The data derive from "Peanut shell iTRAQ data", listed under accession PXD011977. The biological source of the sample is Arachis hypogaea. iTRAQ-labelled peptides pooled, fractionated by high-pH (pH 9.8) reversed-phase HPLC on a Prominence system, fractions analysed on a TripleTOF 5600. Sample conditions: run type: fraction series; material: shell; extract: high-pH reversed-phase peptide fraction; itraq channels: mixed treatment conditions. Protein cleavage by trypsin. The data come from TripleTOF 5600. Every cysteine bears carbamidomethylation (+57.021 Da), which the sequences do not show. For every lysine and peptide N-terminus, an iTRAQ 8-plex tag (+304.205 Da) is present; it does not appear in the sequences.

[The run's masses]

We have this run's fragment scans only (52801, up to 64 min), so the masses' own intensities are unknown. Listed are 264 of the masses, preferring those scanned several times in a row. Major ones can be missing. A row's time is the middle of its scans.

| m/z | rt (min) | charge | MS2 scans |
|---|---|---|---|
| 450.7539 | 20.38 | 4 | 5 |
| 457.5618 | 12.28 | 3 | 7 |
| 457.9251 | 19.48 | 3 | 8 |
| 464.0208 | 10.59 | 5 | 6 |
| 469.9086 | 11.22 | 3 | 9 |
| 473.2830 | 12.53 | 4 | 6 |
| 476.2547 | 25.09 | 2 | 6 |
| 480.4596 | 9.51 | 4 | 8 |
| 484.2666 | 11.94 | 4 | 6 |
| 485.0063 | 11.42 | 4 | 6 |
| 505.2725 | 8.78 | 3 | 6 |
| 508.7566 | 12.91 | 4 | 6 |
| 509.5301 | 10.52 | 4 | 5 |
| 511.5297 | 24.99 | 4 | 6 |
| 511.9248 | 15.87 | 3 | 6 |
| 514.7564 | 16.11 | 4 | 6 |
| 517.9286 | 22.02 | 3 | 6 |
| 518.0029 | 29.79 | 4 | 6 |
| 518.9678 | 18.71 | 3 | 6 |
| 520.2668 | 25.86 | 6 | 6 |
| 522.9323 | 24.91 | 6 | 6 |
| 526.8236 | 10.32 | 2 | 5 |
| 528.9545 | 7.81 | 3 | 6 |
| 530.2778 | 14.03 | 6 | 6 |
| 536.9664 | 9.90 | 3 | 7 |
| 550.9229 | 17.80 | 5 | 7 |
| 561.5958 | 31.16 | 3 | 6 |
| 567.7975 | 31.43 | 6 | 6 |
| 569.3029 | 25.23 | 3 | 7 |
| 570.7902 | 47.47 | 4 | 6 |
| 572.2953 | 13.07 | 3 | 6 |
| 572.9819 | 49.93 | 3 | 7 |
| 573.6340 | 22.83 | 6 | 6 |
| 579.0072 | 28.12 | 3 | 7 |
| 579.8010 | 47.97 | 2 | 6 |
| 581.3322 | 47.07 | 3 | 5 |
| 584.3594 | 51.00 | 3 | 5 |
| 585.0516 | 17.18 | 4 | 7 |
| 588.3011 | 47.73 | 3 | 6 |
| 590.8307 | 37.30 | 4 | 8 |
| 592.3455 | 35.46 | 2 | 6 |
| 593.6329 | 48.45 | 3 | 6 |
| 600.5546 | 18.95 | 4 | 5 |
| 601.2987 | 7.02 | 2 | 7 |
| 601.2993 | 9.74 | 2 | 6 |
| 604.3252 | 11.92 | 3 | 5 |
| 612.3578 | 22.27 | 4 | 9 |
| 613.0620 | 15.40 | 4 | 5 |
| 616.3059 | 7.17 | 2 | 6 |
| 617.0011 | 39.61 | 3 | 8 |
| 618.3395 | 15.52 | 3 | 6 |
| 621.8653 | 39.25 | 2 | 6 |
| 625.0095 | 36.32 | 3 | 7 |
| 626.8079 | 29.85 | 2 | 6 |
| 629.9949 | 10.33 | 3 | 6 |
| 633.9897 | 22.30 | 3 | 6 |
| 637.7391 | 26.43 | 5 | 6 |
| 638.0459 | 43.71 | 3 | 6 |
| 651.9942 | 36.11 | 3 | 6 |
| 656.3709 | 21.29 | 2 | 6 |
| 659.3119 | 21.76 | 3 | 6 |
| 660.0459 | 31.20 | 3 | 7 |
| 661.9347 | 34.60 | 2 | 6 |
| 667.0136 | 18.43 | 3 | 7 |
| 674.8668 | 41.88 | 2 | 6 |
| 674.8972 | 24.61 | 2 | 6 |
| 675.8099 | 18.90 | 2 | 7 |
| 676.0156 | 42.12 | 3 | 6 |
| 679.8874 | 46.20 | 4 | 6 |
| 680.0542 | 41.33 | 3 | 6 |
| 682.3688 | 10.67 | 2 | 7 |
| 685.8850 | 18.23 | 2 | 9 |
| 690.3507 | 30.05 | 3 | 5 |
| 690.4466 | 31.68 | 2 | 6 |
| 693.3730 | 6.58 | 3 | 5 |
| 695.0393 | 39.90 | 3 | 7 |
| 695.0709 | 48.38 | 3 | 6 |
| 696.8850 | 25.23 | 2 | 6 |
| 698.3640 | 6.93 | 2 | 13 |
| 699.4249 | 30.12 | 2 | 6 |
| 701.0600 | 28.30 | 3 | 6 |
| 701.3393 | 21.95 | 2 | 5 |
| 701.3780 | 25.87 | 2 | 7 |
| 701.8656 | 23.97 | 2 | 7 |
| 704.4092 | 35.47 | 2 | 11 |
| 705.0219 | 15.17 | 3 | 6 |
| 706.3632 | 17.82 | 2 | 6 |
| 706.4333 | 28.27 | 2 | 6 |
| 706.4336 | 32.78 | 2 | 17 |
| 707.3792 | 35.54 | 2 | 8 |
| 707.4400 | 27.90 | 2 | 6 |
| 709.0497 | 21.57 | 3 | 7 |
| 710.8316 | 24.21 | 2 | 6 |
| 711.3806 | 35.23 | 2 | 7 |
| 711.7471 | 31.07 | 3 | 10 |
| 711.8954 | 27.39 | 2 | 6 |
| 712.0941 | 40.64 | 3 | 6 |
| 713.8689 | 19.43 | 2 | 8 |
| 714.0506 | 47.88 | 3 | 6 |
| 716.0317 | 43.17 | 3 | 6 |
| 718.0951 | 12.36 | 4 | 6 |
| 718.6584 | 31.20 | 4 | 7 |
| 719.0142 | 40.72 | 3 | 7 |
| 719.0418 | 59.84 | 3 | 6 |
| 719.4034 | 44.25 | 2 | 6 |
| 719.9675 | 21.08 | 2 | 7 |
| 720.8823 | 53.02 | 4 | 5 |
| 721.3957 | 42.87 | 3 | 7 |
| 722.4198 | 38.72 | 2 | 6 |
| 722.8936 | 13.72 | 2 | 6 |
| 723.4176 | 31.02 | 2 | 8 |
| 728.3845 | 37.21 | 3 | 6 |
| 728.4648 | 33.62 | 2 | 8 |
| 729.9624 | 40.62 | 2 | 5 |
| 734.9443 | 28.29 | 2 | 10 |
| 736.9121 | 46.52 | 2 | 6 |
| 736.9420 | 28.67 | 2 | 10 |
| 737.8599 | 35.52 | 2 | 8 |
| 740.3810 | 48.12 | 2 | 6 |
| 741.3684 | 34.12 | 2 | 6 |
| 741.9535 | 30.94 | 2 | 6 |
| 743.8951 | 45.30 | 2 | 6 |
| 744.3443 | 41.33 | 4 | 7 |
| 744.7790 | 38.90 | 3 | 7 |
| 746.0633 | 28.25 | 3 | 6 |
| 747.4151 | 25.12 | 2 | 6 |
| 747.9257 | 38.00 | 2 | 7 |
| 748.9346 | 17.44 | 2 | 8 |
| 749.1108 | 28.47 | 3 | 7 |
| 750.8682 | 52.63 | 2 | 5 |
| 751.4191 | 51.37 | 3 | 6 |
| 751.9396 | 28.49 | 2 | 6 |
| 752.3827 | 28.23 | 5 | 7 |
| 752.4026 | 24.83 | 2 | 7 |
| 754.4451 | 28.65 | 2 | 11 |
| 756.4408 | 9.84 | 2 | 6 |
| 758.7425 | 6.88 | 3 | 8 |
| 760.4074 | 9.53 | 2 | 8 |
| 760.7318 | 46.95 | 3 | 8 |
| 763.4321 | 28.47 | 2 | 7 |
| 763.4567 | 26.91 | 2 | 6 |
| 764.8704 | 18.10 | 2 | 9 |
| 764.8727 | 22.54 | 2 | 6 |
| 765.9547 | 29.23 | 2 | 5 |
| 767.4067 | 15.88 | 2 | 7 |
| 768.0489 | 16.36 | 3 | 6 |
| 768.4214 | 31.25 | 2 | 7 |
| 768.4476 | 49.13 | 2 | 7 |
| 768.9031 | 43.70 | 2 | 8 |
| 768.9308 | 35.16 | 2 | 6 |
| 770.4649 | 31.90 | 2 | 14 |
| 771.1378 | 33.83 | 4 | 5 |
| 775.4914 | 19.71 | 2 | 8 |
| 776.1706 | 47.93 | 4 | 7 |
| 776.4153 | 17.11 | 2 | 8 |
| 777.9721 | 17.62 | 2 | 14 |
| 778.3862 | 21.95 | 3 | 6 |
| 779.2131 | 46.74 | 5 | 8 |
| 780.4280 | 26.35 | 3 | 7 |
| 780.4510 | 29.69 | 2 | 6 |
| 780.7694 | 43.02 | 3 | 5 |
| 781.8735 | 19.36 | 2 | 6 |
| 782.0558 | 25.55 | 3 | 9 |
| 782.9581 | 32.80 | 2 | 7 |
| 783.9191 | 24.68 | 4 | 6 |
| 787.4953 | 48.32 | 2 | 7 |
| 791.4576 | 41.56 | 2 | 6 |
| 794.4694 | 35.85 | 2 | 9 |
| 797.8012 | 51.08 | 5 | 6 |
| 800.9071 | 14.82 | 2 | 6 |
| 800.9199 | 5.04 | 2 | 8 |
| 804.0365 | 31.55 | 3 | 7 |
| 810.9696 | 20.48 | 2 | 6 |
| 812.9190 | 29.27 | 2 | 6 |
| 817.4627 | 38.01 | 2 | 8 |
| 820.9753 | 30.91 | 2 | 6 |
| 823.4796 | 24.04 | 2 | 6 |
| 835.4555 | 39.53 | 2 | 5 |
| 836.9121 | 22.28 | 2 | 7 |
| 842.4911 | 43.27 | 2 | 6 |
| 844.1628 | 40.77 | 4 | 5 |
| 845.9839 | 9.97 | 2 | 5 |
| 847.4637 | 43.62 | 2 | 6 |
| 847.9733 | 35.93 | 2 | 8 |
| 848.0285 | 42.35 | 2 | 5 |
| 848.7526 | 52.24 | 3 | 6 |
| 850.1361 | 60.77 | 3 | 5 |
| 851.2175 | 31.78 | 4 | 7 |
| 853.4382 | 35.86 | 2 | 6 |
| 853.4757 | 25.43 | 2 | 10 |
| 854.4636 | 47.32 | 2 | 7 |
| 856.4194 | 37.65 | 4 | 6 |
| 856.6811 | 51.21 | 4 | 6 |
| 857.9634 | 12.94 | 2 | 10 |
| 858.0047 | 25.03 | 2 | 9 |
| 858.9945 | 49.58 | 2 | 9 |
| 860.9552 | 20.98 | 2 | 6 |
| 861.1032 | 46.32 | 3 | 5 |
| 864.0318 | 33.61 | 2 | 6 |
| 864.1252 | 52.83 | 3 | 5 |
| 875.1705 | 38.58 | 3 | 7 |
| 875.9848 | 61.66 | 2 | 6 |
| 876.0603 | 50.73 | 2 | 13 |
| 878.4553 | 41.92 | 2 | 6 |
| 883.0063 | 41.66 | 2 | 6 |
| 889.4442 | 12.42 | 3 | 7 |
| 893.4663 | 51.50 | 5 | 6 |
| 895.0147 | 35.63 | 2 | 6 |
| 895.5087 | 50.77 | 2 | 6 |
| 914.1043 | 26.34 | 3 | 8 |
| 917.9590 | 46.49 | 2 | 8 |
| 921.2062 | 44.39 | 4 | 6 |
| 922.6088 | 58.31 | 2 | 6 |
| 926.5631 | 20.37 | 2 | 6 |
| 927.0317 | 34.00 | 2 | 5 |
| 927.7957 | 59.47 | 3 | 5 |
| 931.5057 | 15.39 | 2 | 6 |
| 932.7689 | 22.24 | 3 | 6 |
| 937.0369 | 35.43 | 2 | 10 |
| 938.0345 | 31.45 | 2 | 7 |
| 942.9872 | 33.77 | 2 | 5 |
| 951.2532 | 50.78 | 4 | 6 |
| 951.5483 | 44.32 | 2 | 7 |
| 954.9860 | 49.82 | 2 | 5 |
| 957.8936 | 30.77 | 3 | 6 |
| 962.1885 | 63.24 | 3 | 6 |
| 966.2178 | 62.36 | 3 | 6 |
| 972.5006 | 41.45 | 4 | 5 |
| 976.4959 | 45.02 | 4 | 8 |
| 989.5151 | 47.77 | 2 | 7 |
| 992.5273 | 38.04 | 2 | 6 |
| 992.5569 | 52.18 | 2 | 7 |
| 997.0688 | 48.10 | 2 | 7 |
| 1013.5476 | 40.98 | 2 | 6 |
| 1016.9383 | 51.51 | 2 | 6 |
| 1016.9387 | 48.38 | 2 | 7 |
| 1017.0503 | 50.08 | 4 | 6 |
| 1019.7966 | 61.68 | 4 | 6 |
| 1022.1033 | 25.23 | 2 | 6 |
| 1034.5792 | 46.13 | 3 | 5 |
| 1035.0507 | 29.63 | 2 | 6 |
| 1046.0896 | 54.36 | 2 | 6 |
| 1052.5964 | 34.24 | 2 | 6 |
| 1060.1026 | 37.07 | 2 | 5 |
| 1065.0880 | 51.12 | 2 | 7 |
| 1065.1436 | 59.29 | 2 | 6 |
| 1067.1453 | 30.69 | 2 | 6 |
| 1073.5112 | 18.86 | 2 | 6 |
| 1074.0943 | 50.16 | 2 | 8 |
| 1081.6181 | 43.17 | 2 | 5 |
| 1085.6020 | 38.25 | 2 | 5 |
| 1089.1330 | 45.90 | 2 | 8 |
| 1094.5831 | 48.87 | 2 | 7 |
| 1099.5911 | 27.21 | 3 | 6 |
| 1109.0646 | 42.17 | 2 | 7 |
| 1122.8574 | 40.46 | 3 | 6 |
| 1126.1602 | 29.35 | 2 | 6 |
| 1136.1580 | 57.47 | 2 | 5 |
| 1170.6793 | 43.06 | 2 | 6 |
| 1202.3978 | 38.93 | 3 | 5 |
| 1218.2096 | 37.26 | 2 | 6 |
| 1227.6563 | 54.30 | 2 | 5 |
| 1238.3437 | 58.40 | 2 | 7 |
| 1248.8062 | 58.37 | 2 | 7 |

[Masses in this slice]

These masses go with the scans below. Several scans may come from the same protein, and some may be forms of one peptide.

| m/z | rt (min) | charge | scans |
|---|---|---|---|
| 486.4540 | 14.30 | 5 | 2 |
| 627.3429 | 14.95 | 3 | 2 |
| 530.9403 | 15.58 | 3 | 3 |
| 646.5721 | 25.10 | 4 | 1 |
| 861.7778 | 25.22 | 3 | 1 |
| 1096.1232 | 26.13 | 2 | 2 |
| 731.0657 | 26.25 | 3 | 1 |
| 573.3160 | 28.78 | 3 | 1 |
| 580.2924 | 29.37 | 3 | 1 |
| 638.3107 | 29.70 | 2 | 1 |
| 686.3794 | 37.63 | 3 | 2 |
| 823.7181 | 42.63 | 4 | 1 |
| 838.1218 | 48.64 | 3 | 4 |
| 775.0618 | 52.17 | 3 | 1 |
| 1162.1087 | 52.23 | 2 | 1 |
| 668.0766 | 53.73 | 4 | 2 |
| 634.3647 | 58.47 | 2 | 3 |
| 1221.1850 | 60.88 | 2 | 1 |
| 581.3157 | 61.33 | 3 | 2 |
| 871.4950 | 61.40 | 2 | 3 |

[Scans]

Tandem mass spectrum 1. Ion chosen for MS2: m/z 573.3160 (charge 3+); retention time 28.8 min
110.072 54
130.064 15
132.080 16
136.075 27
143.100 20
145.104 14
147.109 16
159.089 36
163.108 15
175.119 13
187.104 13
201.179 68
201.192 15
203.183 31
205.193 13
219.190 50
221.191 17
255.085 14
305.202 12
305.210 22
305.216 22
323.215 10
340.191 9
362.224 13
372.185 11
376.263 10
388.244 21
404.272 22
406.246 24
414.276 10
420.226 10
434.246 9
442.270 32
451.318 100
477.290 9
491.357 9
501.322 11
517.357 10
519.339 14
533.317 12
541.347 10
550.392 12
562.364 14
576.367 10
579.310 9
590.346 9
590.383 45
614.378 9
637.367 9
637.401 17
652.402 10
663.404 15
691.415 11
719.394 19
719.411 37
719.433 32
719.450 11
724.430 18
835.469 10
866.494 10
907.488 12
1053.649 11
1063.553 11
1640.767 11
Candidate peptides:
* TLAEFQSWK | near certain
Marked peaks: imm W = 159.089; y1 = 451.318; b3 = 590.383; y2 = 637.401; b4 = 719.433; y3 = 724.430; y4-NH3 = 835.469; b5 = 866.494

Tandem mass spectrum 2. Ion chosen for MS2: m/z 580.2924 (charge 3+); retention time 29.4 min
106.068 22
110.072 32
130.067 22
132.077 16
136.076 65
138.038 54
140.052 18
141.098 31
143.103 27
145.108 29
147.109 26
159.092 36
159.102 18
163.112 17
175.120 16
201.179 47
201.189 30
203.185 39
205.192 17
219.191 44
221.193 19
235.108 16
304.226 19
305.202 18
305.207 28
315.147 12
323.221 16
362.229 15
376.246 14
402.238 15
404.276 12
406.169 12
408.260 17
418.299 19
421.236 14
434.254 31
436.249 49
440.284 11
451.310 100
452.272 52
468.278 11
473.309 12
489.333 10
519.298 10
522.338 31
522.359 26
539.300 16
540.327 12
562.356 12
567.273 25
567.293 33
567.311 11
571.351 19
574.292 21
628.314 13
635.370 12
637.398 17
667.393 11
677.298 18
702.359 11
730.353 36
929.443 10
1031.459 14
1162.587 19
Candidate peptides:
* MMYWDSVAK | near certain
Marked peaks: imm Y = 136.076; imm W = 159.092; a1 = 408.260; b1 = 436.249; y1 = 451.310; y2 = 522.359; a2 = 539.300; b2 = 567.293; a3 = 702.359; b3 = 730.353; b5 = 1031.459

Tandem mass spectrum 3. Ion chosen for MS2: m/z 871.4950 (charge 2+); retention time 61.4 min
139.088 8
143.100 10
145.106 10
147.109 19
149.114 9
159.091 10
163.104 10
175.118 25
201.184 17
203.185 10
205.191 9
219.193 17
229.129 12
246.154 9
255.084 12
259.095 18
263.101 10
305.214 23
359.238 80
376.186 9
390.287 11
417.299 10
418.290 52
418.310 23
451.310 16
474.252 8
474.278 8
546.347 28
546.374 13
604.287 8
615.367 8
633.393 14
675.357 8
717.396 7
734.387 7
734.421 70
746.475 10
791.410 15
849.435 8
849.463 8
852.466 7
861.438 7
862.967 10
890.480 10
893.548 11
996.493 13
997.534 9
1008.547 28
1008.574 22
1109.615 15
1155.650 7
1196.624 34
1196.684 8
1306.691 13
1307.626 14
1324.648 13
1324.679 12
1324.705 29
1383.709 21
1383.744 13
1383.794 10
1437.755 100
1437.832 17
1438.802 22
Candidate peptides:
* LQSLFDFIDIAR | near certain
Marked peaks: y1 = 175.118; y2-NH3 = 229.129; y2 = 246.154; internal-FD = 263.101; cleaved tag = 305.214; y3 = 359.238; internal-LFD = 376.186; b1 = 418.290; b2 = 546.347; b3-H2O = 615.367; b3 = 633.393; y6-NH3 = 717.396; y6 = 734.421; b4 = 746.475; y7 = 849.435; parent-NH3++ = 862.967; b5 = 893.548; b6 = 1008.574; y9 = 1109.615; b7 = 1155.650; y10 = 1196.624; y11-H2O = 1306.691; y11 = 1324.679; b9 = 1383.744

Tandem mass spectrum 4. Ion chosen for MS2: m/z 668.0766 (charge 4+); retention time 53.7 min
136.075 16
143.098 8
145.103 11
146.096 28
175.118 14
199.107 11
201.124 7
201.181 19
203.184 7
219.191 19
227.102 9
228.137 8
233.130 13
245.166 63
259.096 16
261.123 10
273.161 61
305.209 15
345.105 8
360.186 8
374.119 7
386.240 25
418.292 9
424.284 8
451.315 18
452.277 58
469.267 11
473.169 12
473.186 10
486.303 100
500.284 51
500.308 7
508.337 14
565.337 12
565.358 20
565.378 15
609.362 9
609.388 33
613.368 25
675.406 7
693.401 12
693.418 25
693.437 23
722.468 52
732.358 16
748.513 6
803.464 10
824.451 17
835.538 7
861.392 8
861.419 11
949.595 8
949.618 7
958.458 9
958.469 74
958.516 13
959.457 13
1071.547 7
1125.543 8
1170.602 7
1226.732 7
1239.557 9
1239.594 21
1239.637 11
Candidate peptides:
* FLQMADDNPYVIPEMDPTLR | near certain
Marked peaks: imm Y = 136.075; y1 = 175.118; cleaved tag = 305.209; internal-PYV = 360.186; a1 = 424.284; b1 = 452.277; y4-NH3 = 469.267; internal-PEMD = 473.169; y4 = 486.303; b2 = 565.358; b3-H2O = 675.406; b3 = 693.418; y6 = 732.358; b4 = 824.451; y7 = 861.419; y8 = 958.469; y9 = 1071.547; b7 = 1125.543; y10 = 1170.602; b8 = 1239.594

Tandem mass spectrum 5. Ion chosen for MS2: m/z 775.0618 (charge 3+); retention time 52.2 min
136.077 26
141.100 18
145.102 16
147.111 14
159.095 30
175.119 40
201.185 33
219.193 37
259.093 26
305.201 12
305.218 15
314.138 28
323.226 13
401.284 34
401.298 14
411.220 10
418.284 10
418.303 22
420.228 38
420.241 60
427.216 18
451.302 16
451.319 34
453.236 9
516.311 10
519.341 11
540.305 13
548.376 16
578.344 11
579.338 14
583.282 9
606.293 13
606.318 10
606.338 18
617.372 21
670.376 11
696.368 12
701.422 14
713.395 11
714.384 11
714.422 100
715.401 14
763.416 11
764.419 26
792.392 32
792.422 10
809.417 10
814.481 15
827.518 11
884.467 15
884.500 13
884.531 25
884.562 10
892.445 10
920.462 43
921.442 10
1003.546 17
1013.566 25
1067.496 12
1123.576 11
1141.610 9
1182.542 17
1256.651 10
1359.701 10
Candidate peptides:
* DWWQFDQEGLPTDLIR | near certain
Marked peaks: y1 = 175.119; y3 = 401.284; b1 = 420.241; internal-LPTD = 427.216; y4 = 516.311; internal-PTDLI = 540.305; b2 = 606.318; y5 = 617.372; y6 = 714.422; b3 = 792.392; y8 = 884.531; b4 = 920.462; y9 = 1013.566; y10 = 1141.610; b6 = 1182.542; y11 = 1256.651

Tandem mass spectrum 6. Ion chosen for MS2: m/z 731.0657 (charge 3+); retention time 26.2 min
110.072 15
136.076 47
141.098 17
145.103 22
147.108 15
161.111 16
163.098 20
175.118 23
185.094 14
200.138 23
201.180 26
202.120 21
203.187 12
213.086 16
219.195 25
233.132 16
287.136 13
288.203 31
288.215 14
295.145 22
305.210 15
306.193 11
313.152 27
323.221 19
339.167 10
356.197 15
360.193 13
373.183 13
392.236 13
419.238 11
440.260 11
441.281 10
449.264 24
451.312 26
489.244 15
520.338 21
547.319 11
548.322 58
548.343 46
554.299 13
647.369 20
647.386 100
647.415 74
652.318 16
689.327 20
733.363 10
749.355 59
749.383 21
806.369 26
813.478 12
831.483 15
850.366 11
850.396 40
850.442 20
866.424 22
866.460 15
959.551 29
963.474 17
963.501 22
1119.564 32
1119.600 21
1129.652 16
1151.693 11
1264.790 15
Candidate peptides:
* SGVVPSQIGVITPYEGQR | near certain
Marked peaks: imm Y = 136.076; y1 = 175.118; cleaved tag = 305.210; internal-PSQ = 313.152; y3 = 360.193; b2 = 449.264; y4 = 489.244; a3 = 520.338; b3 = 548.343; b4 = 647.415; y5 = 652.318; y6 = 749.355; b6-H2O = 813.478; b6 = 831.483; y7 = 850.396; b7 = 959.551; y8 = 963.501; y10 = 1119.564; b9 = 1129.652

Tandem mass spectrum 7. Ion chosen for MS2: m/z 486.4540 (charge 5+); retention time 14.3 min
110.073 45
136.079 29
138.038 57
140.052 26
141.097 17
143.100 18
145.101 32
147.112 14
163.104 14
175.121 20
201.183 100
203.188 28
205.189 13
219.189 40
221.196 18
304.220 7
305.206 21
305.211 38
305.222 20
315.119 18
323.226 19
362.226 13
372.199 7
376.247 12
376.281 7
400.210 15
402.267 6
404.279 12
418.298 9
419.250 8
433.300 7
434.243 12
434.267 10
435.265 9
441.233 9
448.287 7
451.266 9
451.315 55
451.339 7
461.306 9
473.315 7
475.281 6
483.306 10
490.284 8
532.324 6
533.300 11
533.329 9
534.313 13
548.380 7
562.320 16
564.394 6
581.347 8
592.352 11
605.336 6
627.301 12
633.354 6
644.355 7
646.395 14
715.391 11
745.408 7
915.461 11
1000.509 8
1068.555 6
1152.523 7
Candidate peptides: unassigned

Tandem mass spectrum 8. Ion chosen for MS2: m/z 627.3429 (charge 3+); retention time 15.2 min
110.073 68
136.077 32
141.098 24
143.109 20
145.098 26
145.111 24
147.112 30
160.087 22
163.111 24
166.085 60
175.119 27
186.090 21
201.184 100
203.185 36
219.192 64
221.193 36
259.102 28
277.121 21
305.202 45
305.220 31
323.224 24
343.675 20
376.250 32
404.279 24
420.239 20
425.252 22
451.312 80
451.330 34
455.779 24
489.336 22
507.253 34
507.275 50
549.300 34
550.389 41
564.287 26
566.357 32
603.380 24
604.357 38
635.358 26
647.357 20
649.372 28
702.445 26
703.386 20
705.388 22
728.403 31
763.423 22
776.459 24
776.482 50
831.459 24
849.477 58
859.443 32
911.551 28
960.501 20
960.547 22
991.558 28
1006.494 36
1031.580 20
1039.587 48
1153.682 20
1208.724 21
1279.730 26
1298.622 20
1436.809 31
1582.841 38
Candidate peptides:
* ALNVEEAPSDVK | very likely
Marked peaks: b1 = 376.250; y5++ = 425.252; y1 = 451.312; b2 = 489.336; y2 = 550.389; b3 = 603.380; b4 = 702.445; b6 = 960.547; b7 = 1031.580

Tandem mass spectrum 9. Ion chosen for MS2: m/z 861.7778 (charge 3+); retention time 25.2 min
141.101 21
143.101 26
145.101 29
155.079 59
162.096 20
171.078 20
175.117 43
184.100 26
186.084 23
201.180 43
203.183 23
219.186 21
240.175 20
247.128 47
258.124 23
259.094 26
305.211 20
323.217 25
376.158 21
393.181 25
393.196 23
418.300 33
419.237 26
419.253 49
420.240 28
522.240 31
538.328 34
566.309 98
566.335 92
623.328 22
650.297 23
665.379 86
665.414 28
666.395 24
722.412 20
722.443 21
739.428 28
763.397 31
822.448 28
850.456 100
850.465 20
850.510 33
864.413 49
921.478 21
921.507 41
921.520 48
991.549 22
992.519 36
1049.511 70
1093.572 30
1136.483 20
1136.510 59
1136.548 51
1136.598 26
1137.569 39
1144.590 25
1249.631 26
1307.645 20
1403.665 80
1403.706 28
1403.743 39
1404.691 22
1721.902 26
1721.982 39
Candidate peptides:
* NFVGQAATSPGISGQTIQESMR | near certain
Marked peaks: y1 = 175.117; y3-NH3 = 376.158; y3 = 393.196; b1 = 419.253; y4 = 522.240; a2 = 538.328; b2 = 566.335; y5 = 650.297; b3 = 665.379; b4 = 722.412; b5 = 850.465; y7 = 864.413; b6 = 921.507; y9 = 1049.511; y10 = 1136.548; y11 = 1249.631; y13 = 1403.706

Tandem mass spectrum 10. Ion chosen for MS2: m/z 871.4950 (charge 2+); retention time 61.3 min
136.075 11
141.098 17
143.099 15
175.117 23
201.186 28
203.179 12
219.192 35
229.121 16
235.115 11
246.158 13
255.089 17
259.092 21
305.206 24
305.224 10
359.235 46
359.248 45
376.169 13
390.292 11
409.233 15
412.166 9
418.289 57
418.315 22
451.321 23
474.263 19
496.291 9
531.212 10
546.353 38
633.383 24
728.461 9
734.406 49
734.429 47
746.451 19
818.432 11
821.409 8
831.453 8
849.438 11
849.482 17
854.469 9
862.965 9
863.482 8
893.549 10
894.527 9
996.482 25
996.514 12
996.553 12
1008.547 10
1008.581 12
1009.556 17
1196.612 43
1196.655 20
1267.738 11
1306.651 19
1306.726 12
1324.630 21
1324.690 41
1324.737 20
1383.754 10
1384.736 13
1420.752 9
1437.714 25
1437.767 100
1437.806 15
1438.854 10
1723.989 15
The same precursor as scan 3 and at about the same time. Shared peaks include scan 3's b9, y1, y2, y3, y6, y7, y10 and y11.
Candidate peptides:
* LQSLFDFIDIAR | near certain
Marked peaks: y1 = 175.117; y2 = 246.158; y3 = 359.235; b1 = 418.289; y4 = 474.263; b2 = 546.353; b3 = 633.383; b4-H2O = 728.461; y6 = 734.429; y7 = 849.438; parent-NH3++ = 862.965; b5 = 893.549; y8 = 996.514; b6 = 1008.581; y10 = 1196.612; y11 = 1324.690; b9 = 1383.754

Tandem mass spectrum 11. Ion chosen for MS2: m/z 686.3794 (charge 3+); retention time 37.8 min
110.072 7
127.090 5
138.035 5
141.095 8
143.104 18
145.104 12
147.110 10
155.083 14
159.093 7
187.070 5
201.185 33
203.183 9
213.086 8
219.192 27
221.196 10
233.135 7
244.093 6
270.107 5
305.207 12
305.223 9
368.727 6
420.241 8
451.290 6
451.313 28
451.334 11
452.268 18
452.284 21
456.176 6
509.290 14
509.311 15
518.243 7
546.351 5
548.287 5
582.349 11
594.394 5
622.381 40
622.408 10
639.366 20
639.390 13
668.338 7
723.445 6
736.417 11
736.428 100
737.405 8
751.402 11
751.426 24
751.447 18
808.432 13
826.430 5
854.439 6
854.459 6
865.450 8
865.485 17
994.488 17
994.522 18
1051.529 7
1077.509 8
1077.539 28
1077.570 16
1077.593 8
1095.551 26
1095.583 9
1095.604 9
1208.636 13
Candidate peptides:
* FGLEGGETLIPGMK | near certain
Marked peaks: internal-PG = 155.083; internal-EG = 187.070; internal-EGG = 244.093; y4++ = 368.727; y1 = 451.313; b1 = 452.284; b2 = 509.311; y2 = 582.349; a3 = 594.394; b3 = 622.381; y3 = 639.390; y4 = 736.428; b4 = 751.426; b6 = 865.485; b7 = 994.522; b8-H2O = 1077.539; b8 = 1095.551; b9 = 1208.636

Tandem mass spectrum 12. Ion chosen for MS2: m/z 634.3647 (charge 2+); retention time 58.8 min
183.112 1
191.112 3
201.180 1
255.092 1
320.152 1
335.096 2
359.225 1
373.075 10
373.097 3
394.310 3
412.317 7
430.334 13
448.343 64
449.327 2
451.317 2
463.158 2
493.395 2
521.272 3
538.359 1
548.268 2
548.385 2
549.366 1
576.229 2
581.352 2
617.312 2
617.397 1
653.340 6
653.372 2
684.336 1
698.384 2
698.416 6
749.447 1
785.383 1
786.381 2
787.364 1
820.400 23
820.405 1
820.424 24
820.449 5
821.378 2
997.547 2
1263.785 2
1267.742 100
Candidate peptides: no reliable match

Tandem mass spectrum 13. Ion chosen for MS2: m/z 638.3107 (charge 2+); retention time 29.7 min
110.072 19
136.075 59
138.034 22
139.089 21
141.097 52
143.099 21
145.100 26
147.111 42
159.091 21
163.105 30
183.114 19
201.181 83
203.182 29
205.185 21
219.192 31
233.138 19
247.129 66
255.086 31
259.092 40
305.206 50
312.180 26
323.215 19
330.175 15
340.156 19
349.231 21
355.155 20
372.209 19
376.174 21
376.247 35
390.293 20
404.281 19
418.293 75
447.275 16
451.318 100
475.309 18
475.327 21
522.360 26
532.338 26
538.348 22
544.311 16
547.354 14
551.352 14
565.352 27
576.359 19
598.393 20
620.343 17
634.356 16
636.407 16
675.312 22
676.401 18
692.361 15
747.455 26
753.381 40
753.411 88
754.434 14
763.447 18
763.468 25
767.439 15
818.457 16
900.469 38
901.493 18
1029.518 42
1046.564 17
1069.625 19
Candidate peptides:
* VETEHEDI | very likely
Marked peaks: imm H = 110.072; y2 = 247.129; y3 = 376.174; b1 = 404.281; b5 = 900.469; b6 = 1029.518

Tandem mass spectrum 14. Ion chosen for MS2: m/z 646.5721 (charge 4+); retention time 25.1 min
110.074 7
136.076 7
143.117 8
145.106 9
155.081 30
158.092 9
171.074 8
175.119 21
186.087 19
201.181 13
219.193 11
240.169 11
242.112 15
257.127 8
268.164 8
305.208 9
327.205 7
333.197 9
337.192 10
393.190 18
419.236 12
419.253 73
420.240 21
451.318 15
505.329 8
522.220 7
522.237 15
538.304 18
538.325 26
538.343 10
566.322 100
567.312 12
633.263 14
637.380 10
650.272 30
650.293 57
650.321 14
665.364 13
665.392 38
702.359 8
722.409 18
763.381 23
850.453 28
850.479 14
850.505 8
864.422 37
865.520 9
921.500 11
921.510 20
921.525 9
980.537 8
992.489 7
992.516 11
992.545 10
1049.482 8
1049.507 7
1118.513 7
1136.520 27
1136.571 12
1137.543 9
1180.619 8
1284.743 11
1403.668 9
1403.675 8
The same neutral mass as scan 9, in a different charge state and at about the same time. Recurring here: scan 9's b5, b6, y1, y3, y4, y5, y7 and y9.
Candidate peptides:
* NFVGQAATSPGISGQTIQESMR | near certain
Marked peaks: internal-PG = 155.081; y1-NH3 = 158.092; y1 = 175.119; internal-GQ = 186.087; internal-SPG = 242.112; internal-PGI = 268.164; y3 = 393.190; b1 = 419.253; y4 = 522.237; a2 = 538.325; b2 = 566.322; y5-NH3 = 633.263; y5 = 650.293; b3 = 665.392; y13++ = 702.359; b4 = 722.409; y6 = 763.381; b5 = 850.479; y7 = 864.422; b6 = 921.510; y8 = 992.489; b7 = 992.545; y9 = 1049.507; y10-H2O = 1118.513; y10 = 1136.520; b9 = 1180.619; y13 = 1403.675

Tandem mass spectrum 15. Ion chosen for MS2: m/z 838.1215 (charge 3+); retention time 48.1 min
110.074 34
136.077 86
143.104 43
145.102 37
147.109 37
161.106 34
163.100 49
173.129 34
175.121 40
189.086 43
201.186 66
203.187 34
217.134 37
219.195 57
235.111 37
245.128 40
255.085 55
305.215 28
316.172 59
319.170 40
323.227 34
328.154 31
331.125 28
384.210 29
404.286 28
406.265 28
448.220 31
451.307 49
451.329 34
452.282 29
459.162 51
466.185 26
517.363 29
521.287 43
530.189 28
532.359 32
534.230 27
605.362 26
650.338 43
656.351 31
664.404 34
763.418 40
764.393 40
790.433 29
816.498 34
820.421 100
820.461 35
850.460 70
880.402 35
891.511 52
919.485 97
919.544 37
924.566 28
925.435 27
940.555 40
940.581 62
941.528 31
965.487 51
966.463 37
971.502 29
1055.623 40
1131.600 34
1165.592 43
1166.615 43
Candidate peptides:
* TDELGVPFAITVDSTSSVTIR | near certain
Marked peaks: y1 = 175.121; cleaved tag = 305.215; b1 = 406.265; b2 = 521.287; b3 = 650.338; b4 = 763.418; b5 = 820.421; y8 = 850.460; a6 = 891.511; b6 = 919.485; y9 = 965.487; y11 = 1165.592

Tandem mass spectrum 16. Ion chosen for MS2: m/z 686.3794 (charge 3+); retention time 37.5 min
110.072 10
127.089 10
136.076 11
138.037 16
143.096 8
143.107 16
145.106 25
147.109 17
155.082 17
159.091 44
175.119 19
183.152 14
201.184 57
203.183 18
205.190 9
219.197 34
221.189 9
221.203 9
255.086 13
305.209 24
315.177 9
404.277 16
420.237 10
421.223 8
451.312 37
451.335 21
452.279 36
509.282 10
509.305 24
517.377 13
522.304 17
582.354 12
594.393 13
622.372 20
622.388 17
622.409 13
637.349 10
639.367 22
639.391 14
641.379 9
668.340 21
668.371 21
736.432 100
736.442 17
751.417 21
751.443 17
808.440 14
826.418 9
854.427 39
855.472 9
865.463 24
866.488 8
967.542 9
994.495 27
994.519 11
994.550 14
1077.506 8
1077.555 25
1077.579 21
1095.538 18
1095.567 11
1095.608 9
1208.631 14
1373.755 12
Same precursor as scan 11 and at about the same time. Recurring here: scan 11's b4, b7, b8, b9, y1, y2, y3 and y4.
Candidate peptides:
* FGLEGGETLIPGMK | near certain
Marked peaks: cleaved tag = 305.209; y1 = 451.312; b1 = 452.279; b2 = 509.305; y2 = 582.354; a3 = 594.393; b3 = 622.388; y3 = 639.391; y4 = 736.432; b4 = 751.417; b5 = 808.440; b6 = 865.463; b7 = 994.519; b8-H2O = 1077.555; b8 = 1095.567; b9 = 1208.631

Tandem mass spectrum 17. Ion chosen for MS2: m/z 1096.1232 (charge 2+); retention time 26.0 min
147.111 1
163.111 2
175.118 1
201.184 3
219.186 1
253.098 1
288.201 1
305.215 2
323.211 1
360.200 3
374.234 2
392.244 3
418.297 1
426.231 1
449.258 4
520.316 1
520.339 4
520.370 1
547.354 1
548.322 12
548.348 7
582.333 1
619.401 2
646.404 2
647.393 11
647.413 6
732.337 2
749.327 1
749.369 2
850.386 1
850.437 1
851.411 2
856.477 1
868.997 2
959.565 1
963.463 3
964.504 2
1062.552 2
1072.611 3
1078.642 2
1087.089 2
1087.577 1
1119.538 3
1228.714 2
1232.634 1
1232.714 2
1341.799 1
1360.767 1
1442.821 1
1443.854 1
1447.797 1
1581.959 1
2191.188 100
The same neutral mass as scan 6, at another charge and at about the same time. Shared peaks include that scan's b2, b7, y1, y3 and y6.
Candidate peptides:
* SGVVPSQIGVITPYEGQR | near certain
Marked peaks: y1 = 175.118; y3 = 360.200; b1 = 392.244; b2 = 449.258; a3 = 520.339; a4 = 619.401; b4 = 647.393; y6-NH3 = 732.337; y6 = 749.369; b7 = 959.565; y9 = 1062.552; b8 = 1072.611; parent-H2O++ = 1087.089; parent-NH3++ = 1087.577; b10 = 1228.714; b11 = 1341.799; parent = 2191.188

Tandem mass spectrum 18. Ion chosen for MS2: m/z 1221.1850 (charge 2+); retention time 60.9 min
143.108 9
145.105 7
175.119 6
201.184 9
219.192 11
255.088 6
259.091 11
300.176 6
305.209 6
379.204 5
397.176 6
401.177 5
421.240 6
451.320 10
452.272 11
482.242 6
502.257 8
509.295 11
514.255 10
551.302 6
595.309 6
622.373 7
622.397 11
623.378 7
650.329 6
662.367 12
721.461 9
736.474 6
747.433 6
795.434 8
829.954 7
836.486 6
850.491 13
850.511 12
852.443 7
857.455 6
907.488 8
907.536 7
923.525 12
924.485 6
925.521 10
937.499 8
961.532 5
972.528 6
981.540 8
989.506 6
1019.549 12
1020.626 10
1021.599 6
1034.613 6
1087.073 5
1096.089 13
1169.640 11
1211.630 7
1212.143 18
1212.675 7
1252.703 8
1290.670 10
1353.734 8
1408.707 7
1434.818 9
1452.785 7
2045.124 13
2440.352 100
Candidate peptides: none found

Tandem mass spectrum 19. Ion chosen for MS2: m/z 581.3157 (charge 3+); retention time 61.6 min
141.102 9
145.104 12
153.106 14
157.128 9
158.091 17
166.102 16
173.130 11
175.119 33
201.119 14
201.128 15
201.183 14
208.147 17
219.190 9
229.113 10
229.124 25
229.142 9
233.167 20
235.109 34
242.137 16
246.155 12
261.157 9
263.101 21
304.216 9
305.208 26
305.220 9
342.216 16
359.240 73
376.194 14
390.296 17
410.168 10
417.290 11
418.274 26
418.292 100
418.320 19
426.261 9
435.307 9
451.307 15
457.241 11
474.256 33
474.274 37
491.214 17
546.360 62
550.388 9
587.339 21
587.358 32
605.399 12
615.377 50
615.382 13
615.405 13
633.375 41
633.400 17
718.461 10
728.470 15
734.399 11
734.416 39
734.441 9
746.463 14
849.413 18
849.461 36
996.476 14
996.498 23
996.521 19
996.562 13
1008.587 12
The same neutral mass as scan 3, at another charge and at about the same time. Shared peaks include that scan's b1, b2, b4, y1, y2, y3 and y6.
Candidate peptides:
* LQSLFDFIDIAR | near certain
Marked peaks: y1-NH3 = 158.091; y1 = 175.119; y4-NH3++ = 229.124; internal-FD-CO = 235.109; y2 = 246.155; internal-LF = 261.157; internal-FD = 263.101; y3-NH3 = 342.216; y3 = 359.240; a1 = 390.296; internal-FDF = 410.168; b1 = 418.292; y4-NH3 = 457.241; y4 = 474.274; internal-DFID = 491.214; b2 = 546.360; y5 = 587.358; a3 = 605.399; b3-H2O = 615.377; b4-H2O = 728.470; y6 = 734.416; b4 = 746.463; y7 = 849.461; y8 = 996.521

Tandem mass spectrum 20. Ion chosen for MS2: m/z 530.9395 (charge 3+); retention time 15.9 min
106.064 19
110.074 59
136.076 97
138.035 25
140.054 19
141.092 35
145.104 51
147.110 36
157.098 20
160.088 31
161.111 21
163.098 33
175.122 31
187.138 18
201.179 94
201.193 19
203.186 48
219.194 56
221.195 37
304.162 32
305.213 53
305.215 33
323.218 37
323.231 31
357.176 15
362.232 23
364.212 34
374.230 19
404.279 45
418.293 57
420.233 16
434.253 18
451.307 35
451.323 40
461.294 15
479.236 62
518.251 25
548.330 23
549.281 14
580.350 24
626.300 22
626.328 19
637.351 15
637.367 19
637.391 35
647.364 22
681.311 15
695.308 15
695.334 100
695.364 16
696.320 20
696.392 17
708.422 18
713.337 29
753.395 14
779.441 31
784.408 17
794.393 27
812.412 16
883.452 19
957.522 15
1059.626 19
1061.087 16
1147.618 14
Candidate peptides:
* LYGNSAYVDER | toss-up
Marked peaks: imm Y = 136.076; y1 = 175.122; y2 = 304.162; cleaved tag = 305.213; b1 = 418.293; y4 = 518.251; y5 = 681.311

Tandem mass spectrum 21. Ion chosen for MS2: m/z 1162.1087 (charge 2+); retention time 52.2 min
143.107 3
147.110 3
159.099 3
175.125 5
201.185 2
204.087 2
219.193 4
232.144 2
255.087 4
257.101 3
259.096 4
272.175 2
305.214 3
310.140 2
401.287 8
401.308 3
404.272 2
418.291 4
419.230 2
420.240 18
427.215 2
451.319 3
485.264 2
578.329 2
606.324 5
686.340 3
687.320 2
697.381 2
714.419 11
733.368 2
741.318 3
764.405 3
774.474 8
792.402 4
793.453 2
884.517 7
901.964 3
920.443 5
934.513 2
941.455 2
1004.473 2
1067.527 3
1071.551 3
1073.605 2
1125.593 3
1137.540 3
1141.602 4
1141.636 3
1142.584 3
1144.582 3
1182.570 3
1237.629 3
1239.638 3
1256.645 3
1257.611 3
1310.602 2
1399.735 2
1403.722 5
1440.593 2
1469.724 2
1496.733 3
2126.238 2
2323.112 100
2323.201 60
Same neutral mass as scan 5, in a different charge state and at about the same time. The peaks in common include that scan's b1, b2, b3, b4, y3, y6, y8 and y11.
Candidate peptides:
* DWWQFDQEGLPTDLIR | near certain
Marked peaks: cleaved tag = 305.214; y3 = 401.287; b1 = 420.240; a2 = 578.329; b2 = 606.324; y6-NH3 = 697.381; y6 = 714.419; a3 = 764.405; b3 = 792.402; y8 = 884.517; b4 = 920.443; b5 = 1067.527; y10 = 1141.636; b6 = 1182.570; y11-NH3 = 1239.638; y11 = 1256.645; b7 = 1310.602; y12 = 1403.722

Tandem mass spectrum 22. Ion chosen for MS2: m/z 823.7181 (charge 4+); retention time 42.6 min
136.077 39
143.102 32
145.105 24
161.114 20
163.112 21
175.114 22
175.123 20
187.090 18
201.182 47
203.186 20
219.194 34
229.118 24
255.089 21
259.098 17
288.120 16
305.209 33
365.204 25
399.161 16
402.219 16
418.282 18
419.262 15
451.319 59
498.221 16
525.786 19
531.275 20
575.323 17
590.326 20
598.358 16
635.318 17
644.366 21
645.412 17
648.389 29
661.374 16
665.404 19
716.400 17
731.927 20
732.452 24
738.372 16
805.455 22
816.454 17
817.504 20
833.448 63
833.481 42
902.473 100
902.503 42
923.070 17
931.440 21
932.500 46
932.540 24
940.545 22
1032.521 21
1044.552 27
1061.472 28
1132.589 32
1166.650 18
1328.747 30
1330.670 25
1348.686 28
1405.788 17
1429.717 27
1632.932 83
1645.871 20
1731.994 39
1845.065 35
Candidate peptides:
* LGDGSVVEADTVIVGIGAKPAVSPFER | very likely
Marked peaks: internal-ADT = 288.120; y5 = 635.318; b5-H2O = 716.400; y11++ = 731.927; b6 = 833.481; y8 = 902.473; b7 = 932.540; b11-H2O = 1330.670; b11 = 1348.686; y10 = 1405.788; y13 = 1632.932; y14 = 1731.994; y15 = 1845.065

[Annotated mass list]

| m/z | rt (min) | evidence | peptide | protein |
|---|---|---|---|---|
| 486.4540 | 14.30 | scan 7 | unlabelled | - |
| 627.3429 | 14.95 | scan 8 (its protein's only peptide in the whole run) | ALNVEEAPSDVK | Glutaredoxin-dependent peroxiredoxin (A0A444ZCL3) (rests on one peptide) |
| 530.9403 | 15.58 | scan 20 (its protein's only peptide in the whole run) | LYGNSAYVDER (uncertain) | CTP synthase (A0A6B9V694), if the peptide is right (rests on one peptide) |
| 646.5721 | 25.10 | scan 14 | NFVGQAATSPGISGQTIQESMR | 2-oxoglutarate dehydrogenase, mitochondrial (A0A445DAA8) |
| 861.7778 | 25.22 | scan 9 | NFVGQAATSPGISGQTIQESMR | 2-oxoglutarate dehydrogenase, mitochondrial (A0A445DAA8) |
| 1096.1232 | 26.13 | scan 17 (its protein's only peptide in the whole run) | SGVVPSQIGVITPYEGQR | Uncharacterized protein (A0A444WU83) (rests on one peptide) |
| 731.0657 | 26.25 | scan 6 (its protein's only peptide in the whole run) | SGVVPSQIGVITPYEGQR | Uncharacterized protein (A0A444WU83) (rests on one peptide) |
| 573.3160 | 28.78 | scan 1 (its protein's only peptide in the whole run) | TLAEFQSWK | Protein SIEVE ELEMENT OCCLUSION B (A0A444XQ91) (rests on one peptide) |
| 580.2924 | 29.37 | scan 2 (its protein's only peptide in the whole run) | MMYWDSVAK | Protein-lysine N-methyltransferase Ahy_B04g071885 (A0A444ZLW1) (rests on one peptide) |
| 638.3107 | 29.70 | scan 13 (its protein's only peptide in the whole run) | VETEHEDI | Protein FAR1-RELATED SEQUENCE (A0A444Z205) (rests on one peptide) |
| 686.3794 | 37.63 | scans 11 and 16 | FGLEGGETLIPGMK | 2-oxoglutarate dehydrogenase, mitochondrial (A0A445DAA8) |
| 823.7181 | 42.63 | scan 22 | LGDGSVVEADTVIVGIGAKPAVSPFER | monodehydroascorbate reductase (NADH) (A0A444ZZ66) |
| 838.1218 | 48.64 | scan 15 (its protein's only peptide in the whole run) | TDELGVPFAITVDSTSSVTIR | Anticodon-binding domain-containing protein (A0A445D9X3) (rests on one peptide) |
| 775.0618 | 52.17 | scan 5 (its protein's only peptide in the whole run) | DWWQFDQEGLPTDLIR | Lipoxygenase (A0A445DR47) (rests on one peptide) |
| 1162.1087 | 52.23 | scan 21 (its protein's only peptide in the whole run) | DWWQFDQEGLPTDLIR | Lipoxygenase (A0A445DR47) (rests on one peptide) |
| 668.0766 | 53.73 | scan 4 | FLQMADDNPYVIPEMDPTLR | 2-oxoglutarate dehydrogenase, mitochondrial (A0A445DAA8) |
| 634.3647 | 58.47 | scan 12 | unlabelled | - |
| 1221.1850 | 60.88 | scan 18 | unlabelled | - |
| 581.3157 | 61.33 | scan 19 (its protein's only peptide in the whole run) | LQSLFDFIDIAR | UBX domain-containing protein (A0A444Z952) (rests on one peptide) |
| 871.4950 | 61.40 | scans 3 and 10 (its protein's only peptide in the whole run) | LQSLFDFIDIAR | UBX domain-containing protein (A0A444Z952) (rests on one peptide) |

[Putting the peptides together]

- Scans 4, 9, 11, 14 and 16: 3 peptides of 2-oxoglutarate dehydrogenase, mitochondrial (Ahy_A04g017206, A0A445DAA8). These scans cover residues 108-129, 272-285 and 793-812 of its 1030 residues.